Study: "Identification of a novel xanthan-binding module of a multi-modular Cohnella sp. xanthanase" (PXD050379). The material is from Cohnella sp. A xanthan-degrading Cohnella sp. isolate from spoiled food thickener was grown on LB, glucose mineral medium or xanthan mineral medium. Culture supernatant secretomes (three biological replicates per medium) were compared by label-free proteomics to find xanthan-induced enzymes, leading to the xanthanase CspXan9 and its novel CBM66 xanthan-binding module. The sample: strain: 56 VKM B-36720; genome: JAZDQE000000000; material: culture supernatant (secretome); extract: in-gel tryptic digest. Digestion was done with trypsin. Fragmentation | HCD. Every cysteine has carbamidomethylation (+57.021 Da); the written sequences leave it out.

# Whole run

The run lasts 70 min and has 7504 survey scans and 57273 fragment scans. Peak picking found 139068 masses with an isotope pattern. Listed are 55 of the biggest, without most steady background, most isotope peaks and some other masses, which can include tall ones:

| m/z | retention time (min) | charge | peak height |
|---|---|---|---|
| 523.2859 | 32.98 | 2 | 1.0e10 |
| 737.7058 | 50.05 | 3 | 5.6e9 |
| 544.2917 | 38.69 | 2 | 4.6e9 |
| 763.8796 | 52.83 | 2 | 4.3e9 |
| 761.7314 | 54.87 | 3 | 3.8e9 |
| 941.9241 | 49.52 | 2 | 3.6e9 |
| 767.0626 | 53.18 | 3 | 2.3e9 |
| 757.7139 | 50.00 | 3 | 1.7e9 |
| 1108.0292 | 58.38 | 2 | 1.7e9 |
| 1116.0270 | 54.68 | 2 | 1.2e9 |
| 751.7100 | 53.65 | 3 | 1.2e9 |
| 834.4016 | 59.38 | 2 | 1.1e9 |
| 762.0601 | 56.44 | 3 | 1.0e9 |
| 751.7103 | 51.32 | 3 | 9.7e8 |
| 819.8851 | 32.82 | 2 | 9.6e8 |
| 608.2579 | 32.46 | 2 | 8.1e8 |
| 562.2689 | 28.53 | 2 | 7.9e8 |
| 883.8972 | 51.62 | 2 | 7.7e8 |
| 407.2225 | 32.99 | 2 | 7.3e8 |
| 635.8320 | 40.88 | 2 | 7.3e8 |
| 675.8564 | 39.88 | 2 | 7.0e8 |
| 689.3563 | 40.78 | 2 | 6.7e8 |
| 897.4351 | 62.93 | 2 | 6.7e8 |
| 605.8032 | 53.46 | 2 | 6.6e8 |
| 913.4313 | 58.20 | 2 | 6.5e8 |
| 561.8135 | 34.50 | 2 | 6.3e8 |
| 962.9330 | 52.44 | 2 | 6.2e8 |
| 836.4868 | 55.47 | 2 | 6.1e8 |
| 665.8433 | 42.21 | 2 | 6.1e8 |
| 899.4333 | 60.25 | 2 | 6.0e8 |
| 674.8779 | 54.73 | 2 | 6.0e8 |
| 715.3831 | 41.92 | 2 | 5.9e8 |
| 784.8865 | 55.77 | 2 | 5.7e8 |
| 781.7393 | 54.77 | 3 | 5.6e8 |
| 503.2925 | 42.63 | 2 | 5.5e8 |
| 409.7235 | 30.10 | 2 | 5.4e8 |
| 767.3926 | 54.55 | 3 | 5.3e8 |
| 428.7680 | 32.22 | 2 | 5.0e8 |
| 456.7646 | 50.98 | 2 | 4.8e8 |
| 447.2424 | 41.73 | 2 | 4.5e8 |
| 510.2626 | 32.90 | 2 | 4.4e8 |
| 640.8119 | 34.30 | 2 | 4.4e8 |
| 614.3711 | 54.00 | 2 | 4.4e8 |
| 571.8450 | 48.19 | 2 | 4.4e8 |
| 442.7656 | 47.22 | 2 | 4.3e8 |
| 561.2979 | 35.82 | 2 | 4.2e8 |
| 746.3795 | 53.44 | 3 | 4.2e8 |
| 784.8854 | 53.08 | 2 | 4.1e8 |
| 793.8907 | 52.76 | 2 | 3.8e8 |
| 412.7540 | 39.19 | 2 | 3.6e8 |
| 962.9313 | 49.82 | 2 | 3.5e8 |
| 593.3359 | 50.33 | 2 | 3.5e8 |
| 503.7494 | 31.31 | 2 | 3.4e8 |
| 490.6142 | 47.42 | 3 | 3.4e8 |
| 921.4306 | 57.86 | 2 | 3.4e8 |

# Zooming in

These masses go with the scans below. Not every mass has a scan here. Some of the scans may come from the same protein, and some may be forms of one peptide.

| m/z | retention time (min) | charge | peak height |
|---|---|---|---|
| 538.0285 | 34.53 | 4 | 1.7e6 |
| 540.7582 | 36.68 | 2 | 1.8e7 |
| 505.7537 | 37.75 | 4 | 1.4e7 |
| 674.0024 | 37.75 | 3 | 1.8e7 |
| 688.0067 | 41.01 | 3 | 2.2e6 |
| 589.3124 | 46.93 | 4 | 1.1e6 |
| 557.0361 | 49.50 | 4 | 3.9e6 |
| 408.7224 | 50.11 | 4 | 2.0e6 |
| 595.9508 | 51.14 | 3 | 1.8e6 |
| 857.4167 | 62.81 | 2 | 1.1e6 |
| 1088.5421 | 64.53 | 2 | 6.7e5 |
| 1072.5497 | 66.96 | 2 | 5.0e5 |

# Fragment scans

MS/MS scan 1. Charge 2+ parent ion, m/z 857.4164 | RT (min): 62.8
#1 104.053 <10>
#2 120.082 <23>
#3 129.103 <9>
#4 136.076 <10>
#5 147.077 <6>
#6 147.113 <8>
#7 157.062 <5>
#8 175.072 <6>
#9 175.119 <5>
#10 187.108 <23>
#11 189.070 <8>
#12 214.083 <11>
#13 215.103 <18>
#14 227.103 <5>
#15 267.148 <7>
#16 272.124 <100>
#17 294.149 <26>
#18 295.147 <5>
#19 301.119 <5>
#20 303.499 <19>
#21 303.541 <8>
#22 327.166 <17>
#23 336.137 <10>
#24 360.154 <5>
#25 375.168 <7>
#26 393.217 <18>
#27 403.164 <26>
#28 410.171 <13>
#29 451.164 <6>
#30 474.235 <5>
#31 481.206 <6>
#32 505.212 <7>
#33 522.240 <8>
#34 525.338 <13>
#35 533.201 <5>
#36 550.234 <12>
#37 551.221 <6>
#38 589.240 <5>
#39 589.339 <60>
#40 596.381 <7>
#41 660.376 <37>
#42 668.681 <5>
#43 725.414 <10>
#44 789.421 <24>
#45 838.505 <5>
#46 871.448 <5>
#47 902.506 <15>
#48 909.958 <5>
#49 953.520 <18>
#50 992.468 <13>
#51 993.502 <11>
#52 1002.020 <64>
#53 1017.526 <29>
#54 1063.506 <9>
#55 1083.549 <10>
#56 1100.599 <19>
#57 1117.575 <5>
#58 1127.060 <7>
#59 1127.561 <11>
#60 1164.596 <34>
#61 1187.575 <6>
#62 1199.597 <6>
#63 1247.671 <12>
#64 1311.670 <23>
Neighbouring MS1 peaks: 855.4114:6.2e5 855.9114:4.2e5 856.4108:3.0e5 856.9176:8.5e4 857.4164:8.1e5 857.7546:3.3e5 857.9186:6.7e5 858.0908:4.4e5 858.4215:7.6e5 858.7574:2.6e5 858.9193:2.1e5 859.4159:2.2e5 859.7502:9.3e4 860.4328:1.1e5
Candidate: DVGMFFDLEAPVVM(ox)K (high)
Source protein: Gfo/Idh/MocA family oxidoreductase (KB449_19400, A0ABT6TK90, Cohnella hashimotonis)
What each peak is: immonium M = 104.053, immonium F = 120.082, y1-H2O = 129.103, y1 = 147.113, a2 = 187.108, int. GM = 189.070, b2 = 215.103, int. FF-CO = 267.148, b3 = 272.124, y2 = 294.149, int. FF = 295.147, int. GMF = 336.137, a4 = 375.168, y3 = 393.217, b4 = 403.164, int. FFD = 410.171, a5 = 522.240, y5-CH4SO = 525.338, b5 = 550.234, y5 = 589.339, y6-CH4SO = 596.381, y6 = 660.376, y7 = 789.421, y8-CH4SO = 838.505, y8 = 902.506, y9 = 1017.526, y10-CH4SO = 1100.599, y10 = 1164.596, y11-CH4SO = 1247.671, y11 = 1311.670

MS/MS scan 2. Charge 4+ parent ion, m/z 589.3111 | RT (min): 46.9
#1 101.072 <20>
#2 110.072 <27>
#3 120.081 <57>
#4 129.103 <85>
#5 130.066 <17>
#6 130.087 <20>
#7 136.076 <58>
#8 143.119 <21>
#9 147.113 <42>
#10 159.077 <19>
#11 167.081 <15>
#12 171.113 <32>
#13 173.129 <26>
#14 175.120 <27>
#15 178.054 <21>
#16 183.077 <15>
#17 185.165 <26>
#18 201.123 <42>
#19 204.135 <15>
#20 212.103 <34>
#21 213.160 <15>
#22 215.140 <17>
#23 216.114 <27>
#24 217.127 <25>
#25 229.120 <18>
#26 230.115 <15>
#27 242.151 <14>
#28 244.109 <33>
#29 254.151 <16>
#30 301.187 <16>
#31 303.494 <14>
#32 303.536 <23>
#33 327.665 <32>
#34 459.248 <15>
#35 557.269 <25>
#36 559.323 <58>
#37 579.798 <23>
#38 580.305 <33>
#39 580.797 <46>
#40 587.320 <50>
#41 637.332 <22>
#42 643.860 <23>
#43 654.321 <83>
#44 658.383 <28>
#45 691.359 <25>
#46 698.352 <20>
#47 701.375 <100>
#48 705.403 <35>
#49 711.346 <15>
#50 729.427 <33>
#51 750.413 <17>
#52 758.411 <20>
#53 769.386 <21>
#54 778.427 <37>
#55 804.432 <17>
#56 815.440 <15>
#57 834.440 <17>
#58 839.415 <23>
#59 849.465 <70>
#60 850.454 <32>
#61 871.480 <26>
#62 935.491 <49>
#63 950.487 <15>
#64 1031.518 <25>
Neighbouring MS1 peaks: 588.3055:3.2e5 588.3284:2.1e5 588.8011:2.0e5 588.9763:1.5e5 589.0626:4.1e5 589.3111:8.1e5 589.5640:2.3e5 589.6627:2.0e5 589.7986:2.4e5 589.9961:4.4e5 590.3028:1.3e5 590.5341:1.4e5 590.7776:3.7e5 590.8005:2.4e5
Candidate: KLVARDDIDFIDINAPSDAHK with an M+1 precursor (fairly high)
Source protein: Gfo/Idh/MocA family oxidoreductase (KB449_19400, A0ABT6TK90, Cohnella hashimotonis)
What each peak is: immonium H = 110.072, immonium F = 120.081, y1-H2O = 129.103, y1-NH3 = 130.087, y1 = 147.113, y6(2+) = 327.665, y5 = 557.269, b10(2+) = 587.320, b11(2+) = 643.860, y6 = 654.321, b12(2+) = 701.375, y14-H2O(2+) = 769.386, b15(2+) = 850.454

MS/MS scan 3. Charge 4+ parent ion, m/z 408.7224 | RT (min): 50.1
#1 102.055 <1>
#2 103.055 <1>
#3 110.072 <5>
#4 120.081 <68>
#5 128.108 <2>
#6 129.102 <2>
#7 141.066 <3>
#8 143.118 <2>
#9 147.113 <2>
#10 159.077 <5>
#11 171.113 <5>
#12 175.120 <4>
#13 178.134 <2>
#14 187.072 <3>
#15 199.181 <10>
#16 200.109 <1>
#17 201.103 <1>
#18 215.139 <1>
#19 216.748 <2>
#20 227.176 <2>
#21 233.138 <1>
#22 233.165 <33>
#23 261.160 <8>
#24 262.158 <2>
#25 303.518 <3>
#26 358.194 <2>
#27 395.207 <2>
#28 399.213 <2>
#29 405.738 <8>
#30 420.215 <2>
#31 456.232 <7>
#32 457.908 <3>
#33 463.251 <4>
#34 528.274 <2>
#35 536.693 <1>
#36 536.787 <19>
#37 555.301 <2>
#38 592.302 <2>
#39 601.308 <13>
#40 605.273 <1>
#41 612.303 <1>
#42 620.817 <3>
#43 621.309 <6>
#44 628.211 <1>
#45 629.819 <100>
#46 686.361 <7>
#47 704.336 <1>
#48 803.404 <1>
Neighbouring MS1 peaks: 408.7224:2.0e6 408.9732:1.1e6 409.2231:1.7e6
Candidate: FLIGEFDRVVGHSR (high)
Source protein: Gfo/Idh/MocA family oxidoreductase (KB449_19400, A0ABT6TK90, Cohnella hashimotonis)
What each peak is: immonium E = 102.055, immonium H = 110.072, immonium F = 120.081, int. IG-CO = 143.118, int. GE-CO = 159.077, int. IG = 171.113, y1 = 175.120, int. GE = 187.072, int. LI-CO = 199.181, y3(2+) = 200.109, int. LI = 227.176, a2 = 233.165, b2 = 261.160, y9(3+) = 358.194, y3 = 399.213, y7(2+) = 405.738, y11(3+) = 420.215, y4 = 456.232, y12(3+) = 457.908, y8(2+) = 463.251, y9-NH3(2+) = 528.274, y9(2+) = 536.787, y5 = 555.301, y10-H2O(2+) = 592.302, y10(2+) = 601.308, y11-H2O(2+) = 620.817, y11-NH3(2+) = 621.309, y11(2+) = 629.819, y12(2+) = 686.361

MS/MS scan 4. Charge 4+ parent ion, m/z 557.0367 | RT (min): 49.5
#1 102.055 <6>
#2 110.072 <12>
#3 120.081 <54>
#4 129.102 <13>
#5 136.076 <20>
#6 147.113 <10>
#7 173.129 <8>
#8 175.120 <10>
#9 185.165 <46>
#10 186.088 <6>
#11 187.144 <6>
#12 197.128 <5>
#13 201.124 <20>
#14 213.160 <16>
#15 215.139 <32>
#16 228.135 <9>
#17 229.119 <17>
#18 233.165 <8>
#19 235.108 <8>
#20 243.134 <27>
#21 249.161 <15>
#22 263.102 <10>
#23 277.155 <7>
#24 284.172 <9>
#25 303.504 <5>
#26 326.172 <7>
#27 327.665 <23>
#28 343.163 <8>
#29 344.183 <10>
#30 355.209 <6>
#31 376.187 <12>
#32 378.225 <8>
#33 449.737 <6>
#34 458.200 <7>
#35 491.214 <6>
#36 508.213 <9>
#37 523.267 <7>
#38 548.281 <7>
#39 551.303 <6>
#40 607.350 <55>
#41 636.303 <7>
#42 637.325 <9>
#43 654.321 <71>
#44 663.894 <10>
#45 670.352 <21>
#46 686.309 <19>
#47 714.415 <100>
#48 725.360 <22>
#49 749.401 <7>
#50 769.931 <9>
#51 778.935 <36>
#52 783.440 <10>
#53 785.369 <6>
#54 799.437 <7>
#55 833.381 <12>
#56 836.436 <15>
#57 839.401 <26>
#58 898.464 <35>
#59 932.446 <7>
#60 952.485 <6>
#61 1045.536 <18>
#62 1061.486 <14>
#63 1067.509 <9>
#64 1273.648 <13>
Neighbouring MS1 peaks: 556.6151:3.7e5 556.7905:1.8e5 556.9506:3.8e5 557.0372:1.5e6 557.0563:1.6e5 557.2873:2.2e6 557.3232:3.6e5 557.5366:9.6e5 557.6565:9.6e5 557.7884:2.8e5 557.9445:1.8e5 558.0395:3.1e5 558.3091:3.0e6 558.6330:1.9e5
Candidate: LVARDDIDFIDINAPSDAHK (high)
Source protein: Gfo/Idh/MocA family oxidoreductase (KB449_19400, A0ABT6TK90, Cohnella hashimotonis)
What each peak is: immonium H = 110.072, immonium F = 120.081, y1-H2O = 129.102, y1 = 147.113, a2 = 185.165, int. NA = 186.088, int. DI-CO = 201.124, b2 = 213.160, int. IN = 228.135, int. DI = 229.119, int. DF-CO = 235.108, int. DF = 263.102, y2 = 284.172, y6(2+) = 327.665, int. DIN = 343.163, y3 = 355.209, int. IDF = 376.187, b8(2+) = 449.737, int. ARDD = 458.200, int. DIDF = 491.214, int. PSDAH = 508.213, b9(2+) = 523.267, b11(2+) = 637.325, y6 = 654.321, b6 = 670.352, y7 = 725.360, b7 = 783.440, y8 = 839.401, b8 = 898.464, y9 = 952.485, b9 = 1045.536, y10 = 1067.509, b11 = 1273.648

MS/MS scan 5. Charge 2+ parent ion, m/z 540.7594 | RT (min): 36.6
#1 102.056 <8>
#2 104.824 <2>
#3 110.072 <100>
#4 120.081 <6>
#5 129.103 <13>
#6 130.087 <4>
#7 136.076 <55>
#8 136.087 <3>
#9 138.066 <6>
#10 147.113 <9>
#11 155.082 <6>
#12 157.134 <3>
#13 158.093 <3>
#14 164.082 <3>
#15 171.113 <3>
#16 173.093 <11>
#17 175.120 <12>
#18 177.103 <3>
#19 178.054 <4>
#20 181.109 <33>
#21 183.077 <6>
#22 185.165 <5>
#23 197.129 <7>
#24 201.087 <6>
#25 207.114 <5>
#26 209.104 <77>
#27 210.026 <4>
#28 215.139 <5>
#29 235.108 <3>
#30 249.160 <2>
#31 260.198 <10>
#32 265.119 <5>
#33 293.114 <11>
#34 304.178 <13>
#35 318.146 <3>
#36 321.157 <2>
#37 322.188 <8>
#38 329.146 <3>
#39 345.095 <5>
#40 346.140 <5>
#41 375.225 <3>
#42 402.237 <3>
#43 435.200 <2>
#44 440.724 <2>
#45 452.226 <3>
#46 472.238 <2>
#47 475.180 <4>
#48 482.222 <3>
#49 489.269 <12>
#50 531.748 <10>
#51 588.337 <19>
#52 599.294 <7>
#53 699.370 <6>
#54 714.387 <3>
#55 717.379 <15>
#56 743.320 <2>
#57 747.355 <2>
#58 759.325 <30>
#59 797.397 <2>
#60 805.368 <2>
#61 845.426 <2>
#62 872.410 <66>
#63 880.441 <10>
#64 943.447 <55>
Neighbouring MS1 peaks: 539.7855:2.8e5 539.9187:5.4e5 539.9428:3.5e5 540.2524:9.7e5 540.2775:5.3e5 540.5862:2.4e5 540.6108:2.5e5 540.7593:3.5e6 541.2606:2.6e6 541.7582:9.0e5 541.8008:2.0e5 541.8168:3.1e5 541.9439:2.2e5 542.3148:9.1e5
Candidate: HAICFNYR (high)
Source protein: Gfo/Idh/MocA family oxidoreductase (KB449_19400, A0ABT6TK90, Cohnella hashimotonis)
What each peak is: immonium H = 110.072, immonium F = 120.081, immonium Y = 136.076, y1-NH3 = 158.093, y1 = 175.120, a2 = 181.109, b2 = 209.104, b3-H2O = 304.178, y2-NH3 = 321.157, b3 = 322.188, y3-NH3 = 435.200, y3 = 452.226, b4 = 482.222, precursor-H2O(2+) = 531.748, y4 = 599.294, y5 = 759.325, y6 = 872.410, y7 = 943.447

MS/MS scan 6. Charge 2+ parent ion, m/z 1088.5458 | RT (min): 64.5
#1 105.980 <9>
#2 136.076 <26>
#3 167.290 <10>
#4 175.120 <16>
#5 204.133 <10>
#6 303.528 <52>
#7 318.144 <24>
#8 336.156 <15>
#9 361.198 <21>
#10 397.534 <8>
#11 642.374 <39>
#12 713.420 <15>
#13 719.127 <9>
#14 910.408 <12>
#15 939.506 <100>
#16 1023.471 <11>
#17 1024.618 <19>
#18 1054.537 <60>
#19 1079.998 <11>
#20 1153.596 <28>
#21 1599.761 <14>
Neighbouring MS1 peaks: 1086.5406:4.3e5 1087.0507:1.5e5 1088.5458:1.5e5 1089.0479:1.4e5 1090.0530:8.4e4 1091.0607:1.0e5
Candidate: ATYLQDW(diox)LVDPEAPLAWR (fairly high)
Source protein: Gfo/Idh/MocA family oxidoreductase (KB449_19400, A0ABT6TK90, Cohnella hashimotonis)
What each peak is: immonium Y = 136.076, y1 = 175.120, b3-H2O = 318.144, b3 = 336.156, y2 = 361.198, y5 = 642.374, y6 = 713.420, b7 = 910.408, y8 = 939.506, b8 = 1023.471, y9 = 1054.537, y10 = 1153.596, y13 = 1599.761

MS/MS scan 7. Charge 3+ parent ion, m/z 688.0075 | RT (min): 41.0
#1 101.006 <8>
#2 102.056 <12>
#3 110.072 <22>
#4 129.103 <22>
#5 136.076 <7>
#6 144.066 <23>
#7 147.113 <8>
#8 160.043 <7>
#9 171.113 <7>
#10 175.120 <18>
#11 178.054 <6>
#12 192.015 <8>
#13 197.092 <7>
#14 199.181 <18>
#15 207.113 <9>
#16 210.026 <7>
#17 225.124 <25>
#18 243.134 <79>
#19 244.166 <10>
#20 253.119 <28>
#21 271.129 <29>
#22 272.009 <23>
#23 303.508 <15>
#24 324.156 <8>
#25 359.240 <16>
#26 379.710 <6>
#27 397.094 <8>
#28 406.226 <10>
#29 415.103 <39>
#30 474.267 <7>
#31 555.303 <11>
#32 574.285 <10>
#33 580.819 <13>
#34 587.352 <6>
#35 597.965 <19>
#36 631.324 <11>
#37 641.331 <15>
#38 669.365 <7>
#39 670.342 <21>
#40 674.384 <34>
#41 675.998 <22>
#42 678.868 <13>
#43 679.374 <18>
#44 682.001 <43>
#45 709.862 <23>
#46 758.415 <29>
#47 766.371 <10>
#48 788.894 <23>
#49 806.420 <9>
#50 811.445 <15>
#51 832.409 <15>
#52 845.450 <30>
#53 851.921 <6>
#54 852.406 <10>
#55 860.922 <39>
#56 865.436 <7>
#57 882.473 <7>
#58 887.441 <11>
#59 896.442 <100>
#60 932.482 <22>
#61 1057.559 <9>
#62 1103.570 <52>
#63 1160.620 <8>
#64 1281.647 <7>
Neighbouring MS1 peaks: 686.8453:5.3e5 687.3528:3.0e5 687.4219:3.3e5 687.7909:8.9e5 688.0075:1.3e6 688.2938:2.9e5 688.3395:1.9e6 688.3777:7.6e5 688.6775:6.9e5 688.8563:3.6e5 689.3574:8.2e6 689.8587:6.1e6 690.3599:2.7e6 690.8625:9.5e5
Candidate: (ac)-EVAGSGTHGDLNAHSIDLAR (medium)
Source protein: Gfo/Idh/MocA family oxidoreductase (KB449_19400, A0ABT6TK90, Cohnella hashimotonis), if the peptide is right
What each peak is: immonium E = 102.056, immonium H = 110.072, a1 = 144.066, int. VA = 171.113, y1 = 175.120, a2 = 243.134, b2-H2O = 253.119, b2 = 271.129, b3-H2O = 324.156, y3 = 359.240, y7(2+) = 406.226, y4 = 474.267, y10(2+) = 555.303, y17(3+) = 574.285, y5 = 587.352, y18(3+) = 597.965, y12(2+) = 641.331, y6 = 674.384, precursor-H2O(3+) = 682.001, y13(2+) = 709.862, y15(2+) = 788.894, y7 = 811.445, y16(2+) = 832.409, y17-H2O(2+) = 851.921, y17-NH3(2+) = 852.406, y17(2+) = 860.922, y8 = 882.473, y18-H2O(2+) = 887.441, y18(2+) = 896.442, y12 = 1281.647

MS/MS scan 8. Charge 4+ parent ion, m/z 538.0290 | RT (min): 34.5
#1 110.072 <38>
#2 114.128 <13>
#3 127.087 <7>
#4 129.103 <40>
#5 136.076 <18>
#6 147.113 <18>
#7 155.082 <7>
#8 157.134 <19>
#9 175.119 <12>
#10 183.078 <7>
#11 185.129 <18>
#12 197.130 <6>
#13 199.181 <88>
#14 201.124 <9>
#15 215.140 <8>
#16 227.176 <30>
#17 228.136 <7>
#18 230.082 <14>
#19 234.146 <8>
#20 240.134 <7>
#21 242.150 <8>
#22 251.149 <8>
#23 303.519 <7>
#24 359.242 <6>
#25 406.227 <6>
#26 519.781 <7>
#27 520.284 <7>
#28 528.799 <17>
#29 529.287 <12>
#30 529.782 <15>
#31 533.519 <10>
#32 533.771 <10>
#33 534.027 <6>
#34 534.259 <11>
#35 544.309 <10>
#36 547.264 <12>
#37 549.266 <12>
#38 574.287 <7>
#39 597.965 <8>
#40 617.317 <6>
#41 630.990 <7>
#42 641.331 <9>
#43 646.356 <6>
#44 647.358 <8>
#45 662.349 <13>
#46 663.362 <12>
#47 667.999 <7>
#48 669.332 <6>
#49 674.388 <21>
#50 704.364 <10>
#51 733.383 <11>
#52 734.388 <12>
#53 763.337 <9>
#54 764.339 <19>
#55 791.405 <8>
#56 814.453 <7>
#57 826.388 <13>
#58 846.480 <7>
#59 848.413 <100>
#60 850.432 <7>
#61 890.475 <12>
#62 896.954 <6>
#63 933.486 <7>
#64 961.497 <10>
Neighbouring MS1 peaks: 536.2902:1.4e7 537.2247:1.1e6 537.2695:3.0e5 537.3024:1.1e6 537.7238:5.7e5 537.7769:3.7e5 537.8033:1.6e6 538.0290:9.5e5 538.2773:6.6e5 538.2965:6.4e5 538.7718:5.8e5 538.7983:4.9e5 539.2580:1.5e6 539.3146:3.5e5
Candidate: KEVAGSGTHGDLNAHSIDLAR with an M+1 precursor (fairly high)
Source protein: Gfo/Idh/MocA family oxidoreductase (KB449_19400, A0ABT6TK90, Cohnella hashimotonis)
What each peak is: immonium H = 110.072, y1 = 175.119, b2-H2O = 240.134, y3 = 359.242, y7(2+) = 406.227, precursor-NH3(4+) = 533.519, precursor-NH3(4+) isotope = 533.771, y17(3+) = 574.287, y18(3+) = 597.965, y19(3+) = 630.990, y12(2+) = 641.331, b14(2+) = 669.332, y6 = 674.388

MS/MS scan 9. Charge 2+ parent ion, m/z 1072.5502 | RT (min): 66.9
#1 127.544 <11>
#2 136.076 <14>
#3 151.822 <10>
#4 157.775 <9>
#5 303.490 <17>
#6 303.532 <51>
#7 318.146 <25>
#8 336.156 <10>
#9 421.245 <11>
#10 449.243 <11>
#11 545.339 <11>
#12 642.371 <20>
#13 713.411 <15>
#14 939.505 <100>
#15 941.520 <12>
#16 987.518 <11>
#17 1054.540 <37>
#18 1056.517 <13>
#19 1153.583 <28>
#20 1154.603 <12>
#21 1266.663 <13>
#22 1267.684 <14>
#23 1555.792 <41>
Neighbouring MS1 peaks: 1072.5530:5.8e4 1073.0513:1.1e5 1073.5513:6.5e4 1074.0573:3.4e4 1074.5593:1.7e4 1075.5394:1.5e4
Compared with scan 6, this peptide measures about 31.99 Da lighter. The peaks in common include scan 6's b3, y5, y6, y8, y9 and y10.
Candidate: ATYLQDWLVDPEAPLAWR (fairly high)
Source protein: Gfo/Idh/MocA family oxidoreductase (KB449_19400, A0ABT6TK90, Cohnella hashimotonis)
What each peak is: immonium Y = 136.076, b3-H2O = 318.146, b3 = 336.156, a4 = 421.245, b4 = 449.243, y5 = 642.371, y6 = 713.411, y8 = 939.505, y9 = 1054.540, y10 = 1153.583, y11 = 1266.663

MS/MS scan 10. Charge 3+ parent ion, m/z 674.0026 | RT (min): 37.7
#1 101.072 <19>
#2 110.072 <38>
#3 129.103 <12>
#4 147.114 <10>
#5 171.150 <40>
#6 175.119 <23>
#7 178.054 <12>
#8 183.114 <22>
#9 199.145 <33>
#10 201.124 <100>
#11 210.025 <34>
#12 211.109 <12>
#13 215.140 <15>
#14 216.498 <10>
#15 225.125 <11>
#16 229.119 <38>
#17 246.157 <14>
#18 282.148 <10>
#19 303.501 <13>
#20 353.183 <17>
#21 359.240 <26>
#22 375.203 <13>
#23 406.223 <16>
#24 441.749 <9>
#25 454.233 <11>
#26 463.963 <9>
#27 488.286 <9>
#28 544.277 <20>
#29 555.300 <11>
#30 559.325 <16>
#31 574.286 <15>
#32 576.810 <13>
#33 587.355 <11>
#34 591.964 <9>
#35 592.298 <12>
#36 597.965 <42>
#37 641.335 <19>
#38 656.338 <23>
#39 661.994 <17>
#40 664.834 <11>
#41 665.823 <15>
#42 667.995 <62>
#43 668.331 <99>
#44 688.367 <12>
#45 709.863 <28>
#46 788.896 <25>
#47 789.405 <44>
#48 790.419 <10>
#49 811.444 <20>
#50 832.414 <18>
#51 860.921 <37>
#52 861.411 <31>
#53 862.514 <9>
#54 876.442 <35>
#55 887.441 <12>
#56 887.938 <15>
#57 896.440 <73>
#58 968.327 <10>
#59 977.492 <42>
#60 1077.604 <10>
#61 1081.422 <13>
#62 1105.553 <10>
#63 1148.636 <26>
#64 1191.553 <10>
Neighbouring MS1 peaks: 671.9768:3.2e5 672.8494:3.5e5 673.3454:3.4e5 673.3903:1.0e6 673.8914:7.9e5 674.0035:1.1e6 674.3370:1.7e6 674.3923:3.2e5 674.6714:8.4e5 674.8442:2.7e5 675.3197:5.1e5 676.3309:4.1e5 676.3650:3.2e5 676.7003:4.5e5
Candidate: EVAGSGTHGDLNAHSIDLAR (high)
Source protein: Gfo/Idh/MocA family oxidoreductase (KB449_19400, A0ABT6TK90, Cohnella hashimotonis)
What each peak is: immonium H = 110.072, y1 = 175.119, a2 = 201.124, b2-H2O = 211.109, b2 = 229.119, y2 = 246.157, b3-H2O = 282.148, y3 = 359.240, y7(2+) = 406.223, y8(2+) = 441.749, y10(2+) = 555.300, y17(3+) = 574.286, y5 = 587.355, y18(3+) = 597.965, y12(2+) = 641.335, precursor-H2O(3+) = 667.995, precursor-NH3(3+) = 668.331, y13(2+) = 709.863, y15(2+) = 788.896, y15(2+) isotope = 789.405, y7 = 811.444, y16(2+) = 832.414, y17(2+) = 860.921, y18-H2O(2+) = 887.441, y18-H2O(2+) isotope = 887.938, y18(2+) = 896.440, b13-H2O = 1191.553

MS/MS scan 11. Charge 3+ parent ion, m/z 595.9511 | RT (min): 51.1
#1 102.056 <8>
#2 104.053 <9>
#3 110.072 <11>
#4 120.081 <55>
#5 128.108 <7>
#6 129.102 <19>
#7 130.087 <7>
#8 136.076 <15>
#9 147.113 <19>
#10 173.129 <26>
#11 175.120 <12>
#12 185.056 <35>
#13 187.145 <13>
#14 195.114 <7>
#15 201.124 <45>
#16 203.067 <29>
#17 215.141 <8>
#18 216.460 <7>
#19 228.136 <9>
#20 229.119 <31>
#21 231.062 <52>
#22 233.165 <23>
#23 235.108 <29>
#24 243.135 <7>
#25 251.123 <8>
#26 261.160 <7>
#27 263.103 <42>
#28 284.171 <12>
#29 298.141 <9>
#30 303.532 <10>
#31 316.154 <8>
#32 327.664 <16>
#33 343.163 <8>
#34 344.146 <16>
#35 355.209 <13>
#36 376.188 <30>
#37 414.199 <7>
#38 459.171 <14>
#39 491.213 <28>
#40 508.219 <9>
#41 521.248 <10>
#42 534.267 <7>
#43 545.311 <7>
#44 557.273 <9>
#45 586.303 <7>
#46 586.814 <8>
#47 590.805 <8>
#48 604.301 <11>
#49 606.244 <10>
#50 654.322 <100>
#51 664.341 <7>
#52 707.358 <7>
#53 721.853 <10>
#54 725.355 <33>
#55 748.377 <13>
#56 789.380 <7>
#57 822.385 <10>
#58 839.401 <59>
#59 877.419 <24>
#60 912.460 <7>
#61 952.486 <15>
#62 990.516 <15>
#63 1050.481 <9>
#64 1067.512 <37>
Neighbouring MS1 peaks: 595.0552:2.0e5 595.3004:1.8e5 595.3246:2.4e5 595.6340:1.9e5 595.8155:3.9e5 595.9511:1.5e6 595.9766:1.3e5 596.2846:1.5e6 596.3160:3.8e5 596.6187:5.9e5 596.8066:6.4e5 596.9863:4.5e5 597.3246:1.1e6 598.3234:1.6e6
Against scan 4, this peptide measures about 439.29 Da lighter. Recurring here: that scan's y2, y3, y6, y6(2+), y7, y8, y9 and y10. Shifted by that mass: that scan's b6 to 231.062 (b2 here), b7 to 344.146 (b3 here), b8 to 459.171 (b4 here), b9 to 606.244 (b5 here).
Candidate: DDIDFIDINAPSDAHK (high)
Source protein: Gfo/Idh/MocA family oxidoreductase (KB449_19400, A0ABT6TK90, Cohnella hashimotonis)
What each peak is: immonium H = 110.072, immonium F = 120.081, y1-H2O = 129.102, y1-NH3 = 130.087, y1 = 147.113, int. DI-CO = 201.124, a2 = 203.067, int. IN = 228.136, int. DI = 229.119, b2 = 231.062, int. FI-CO = 233.165, int. DF-CO = 235.108, int. FI = 261.160, int. DF = 263.103, y2 = 284.171, a3 = 316.154, y6(2+) = 327.664, int. DIN = 343.163, b3 = 344.146, y3 = 355.209, int. IDF = 376.188, int. DINA = 414.199, b4 = 459.171, int. DIDF = 491.213, int. PSDAH = 508.219, y10(2+) = 534.267, y5 = 557.273, y11(2+) = 590.805, b5 = 606.244, y6 = 654.322, y12(2+) = 664.341, y7-H2O = 707.358, y13(2+) = 721.853, y7 = 725.355, y8-NH3 = 822.385, y8 = 839.401, y9 = 952.486, y10-NH3 = 1050.481, y10 = 1067.512

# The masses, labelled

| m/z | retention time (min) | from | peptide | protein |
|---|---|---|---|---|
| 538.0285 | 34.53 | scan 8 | KEVAGSGTHGDLNAHSIDLAR with an M+1 precursor | Gfo/Idh/MocA family oxidoreductase (A0ABT6TK90) |
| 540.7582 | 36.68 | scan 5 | HAICFNYR | Gfo/Idh/MocA family oxidoreductase (A0ABT6TK90) |
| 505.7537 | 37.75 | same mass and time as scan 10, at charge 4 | EVAGSGTHGDLNAHSIDLAR | Gfo/Idh/MocA family oxidoreductase (A0ABT6TK90) |
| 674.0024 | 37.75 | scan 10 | EVAGSGTHGDLNAHSIDLAR | Gfo/Idh/MocA family oxidoreductase (A0ABT6TK90) |
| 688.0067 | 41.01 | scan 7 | (ac)-EVAGSGTHGDLNAHSIDLAR (uncertain) | Gfo/Idh/MocA family oxidoreductase (A0ABT6TK90), if the peptide is right |
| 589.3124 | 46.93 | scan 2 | KLVARDDIDFIDINAPSDAHK with an M+1 precursor | Gfo/Idh/MocA family oxidoreductase (A0ABT6TK90) |
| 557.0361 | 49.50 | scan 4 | LVARDDIDFIDINAPSDAHK | Gfo/Idh/MocA family oxidoreductase (A0ABT6TK90) |
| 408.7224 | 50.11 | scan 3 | FLIGEFDRVVGHSR | Gfo/Idh/MocA family oxidoreductase (A0ABT6TK90) |
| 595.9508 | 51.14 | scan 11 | DDIDFIDINAPSDAHK | Gfo/Idh/MocA family oxidoreductase (A0ABT6TK90) |
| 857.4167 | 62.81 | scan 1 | DVGMFFDLEAPVVM(ox)K | Gfo/Idh/MocA family oxidoreductase (A0ABT6TK90) |
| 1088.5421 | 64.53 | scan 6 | ATYLQDW(diox)LVDPEAPLAWR | Gfo/Idh/MocA family oxidoreductase (A0ABT6TK90) |
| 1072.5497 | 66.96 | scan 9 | ATYLQDWLVDPEAPLAWR | Gfo/Idh/MocA family oxidoreductase (A0ABT6TK90) |

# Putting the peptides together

- Scans 1, 2, 3, 4, 5, 6, 8, 9, 10 and 11: 9 peptides of Gfo/Idh/MocA family oxidoreductase (KB449_19400, A0ABT6TK90, Cohnella hashimotonis). These scans cover residues 17-31, 59-79, 119-126, 151-168 and 171-205 of its 377 residues. Scan 7 may belong here too.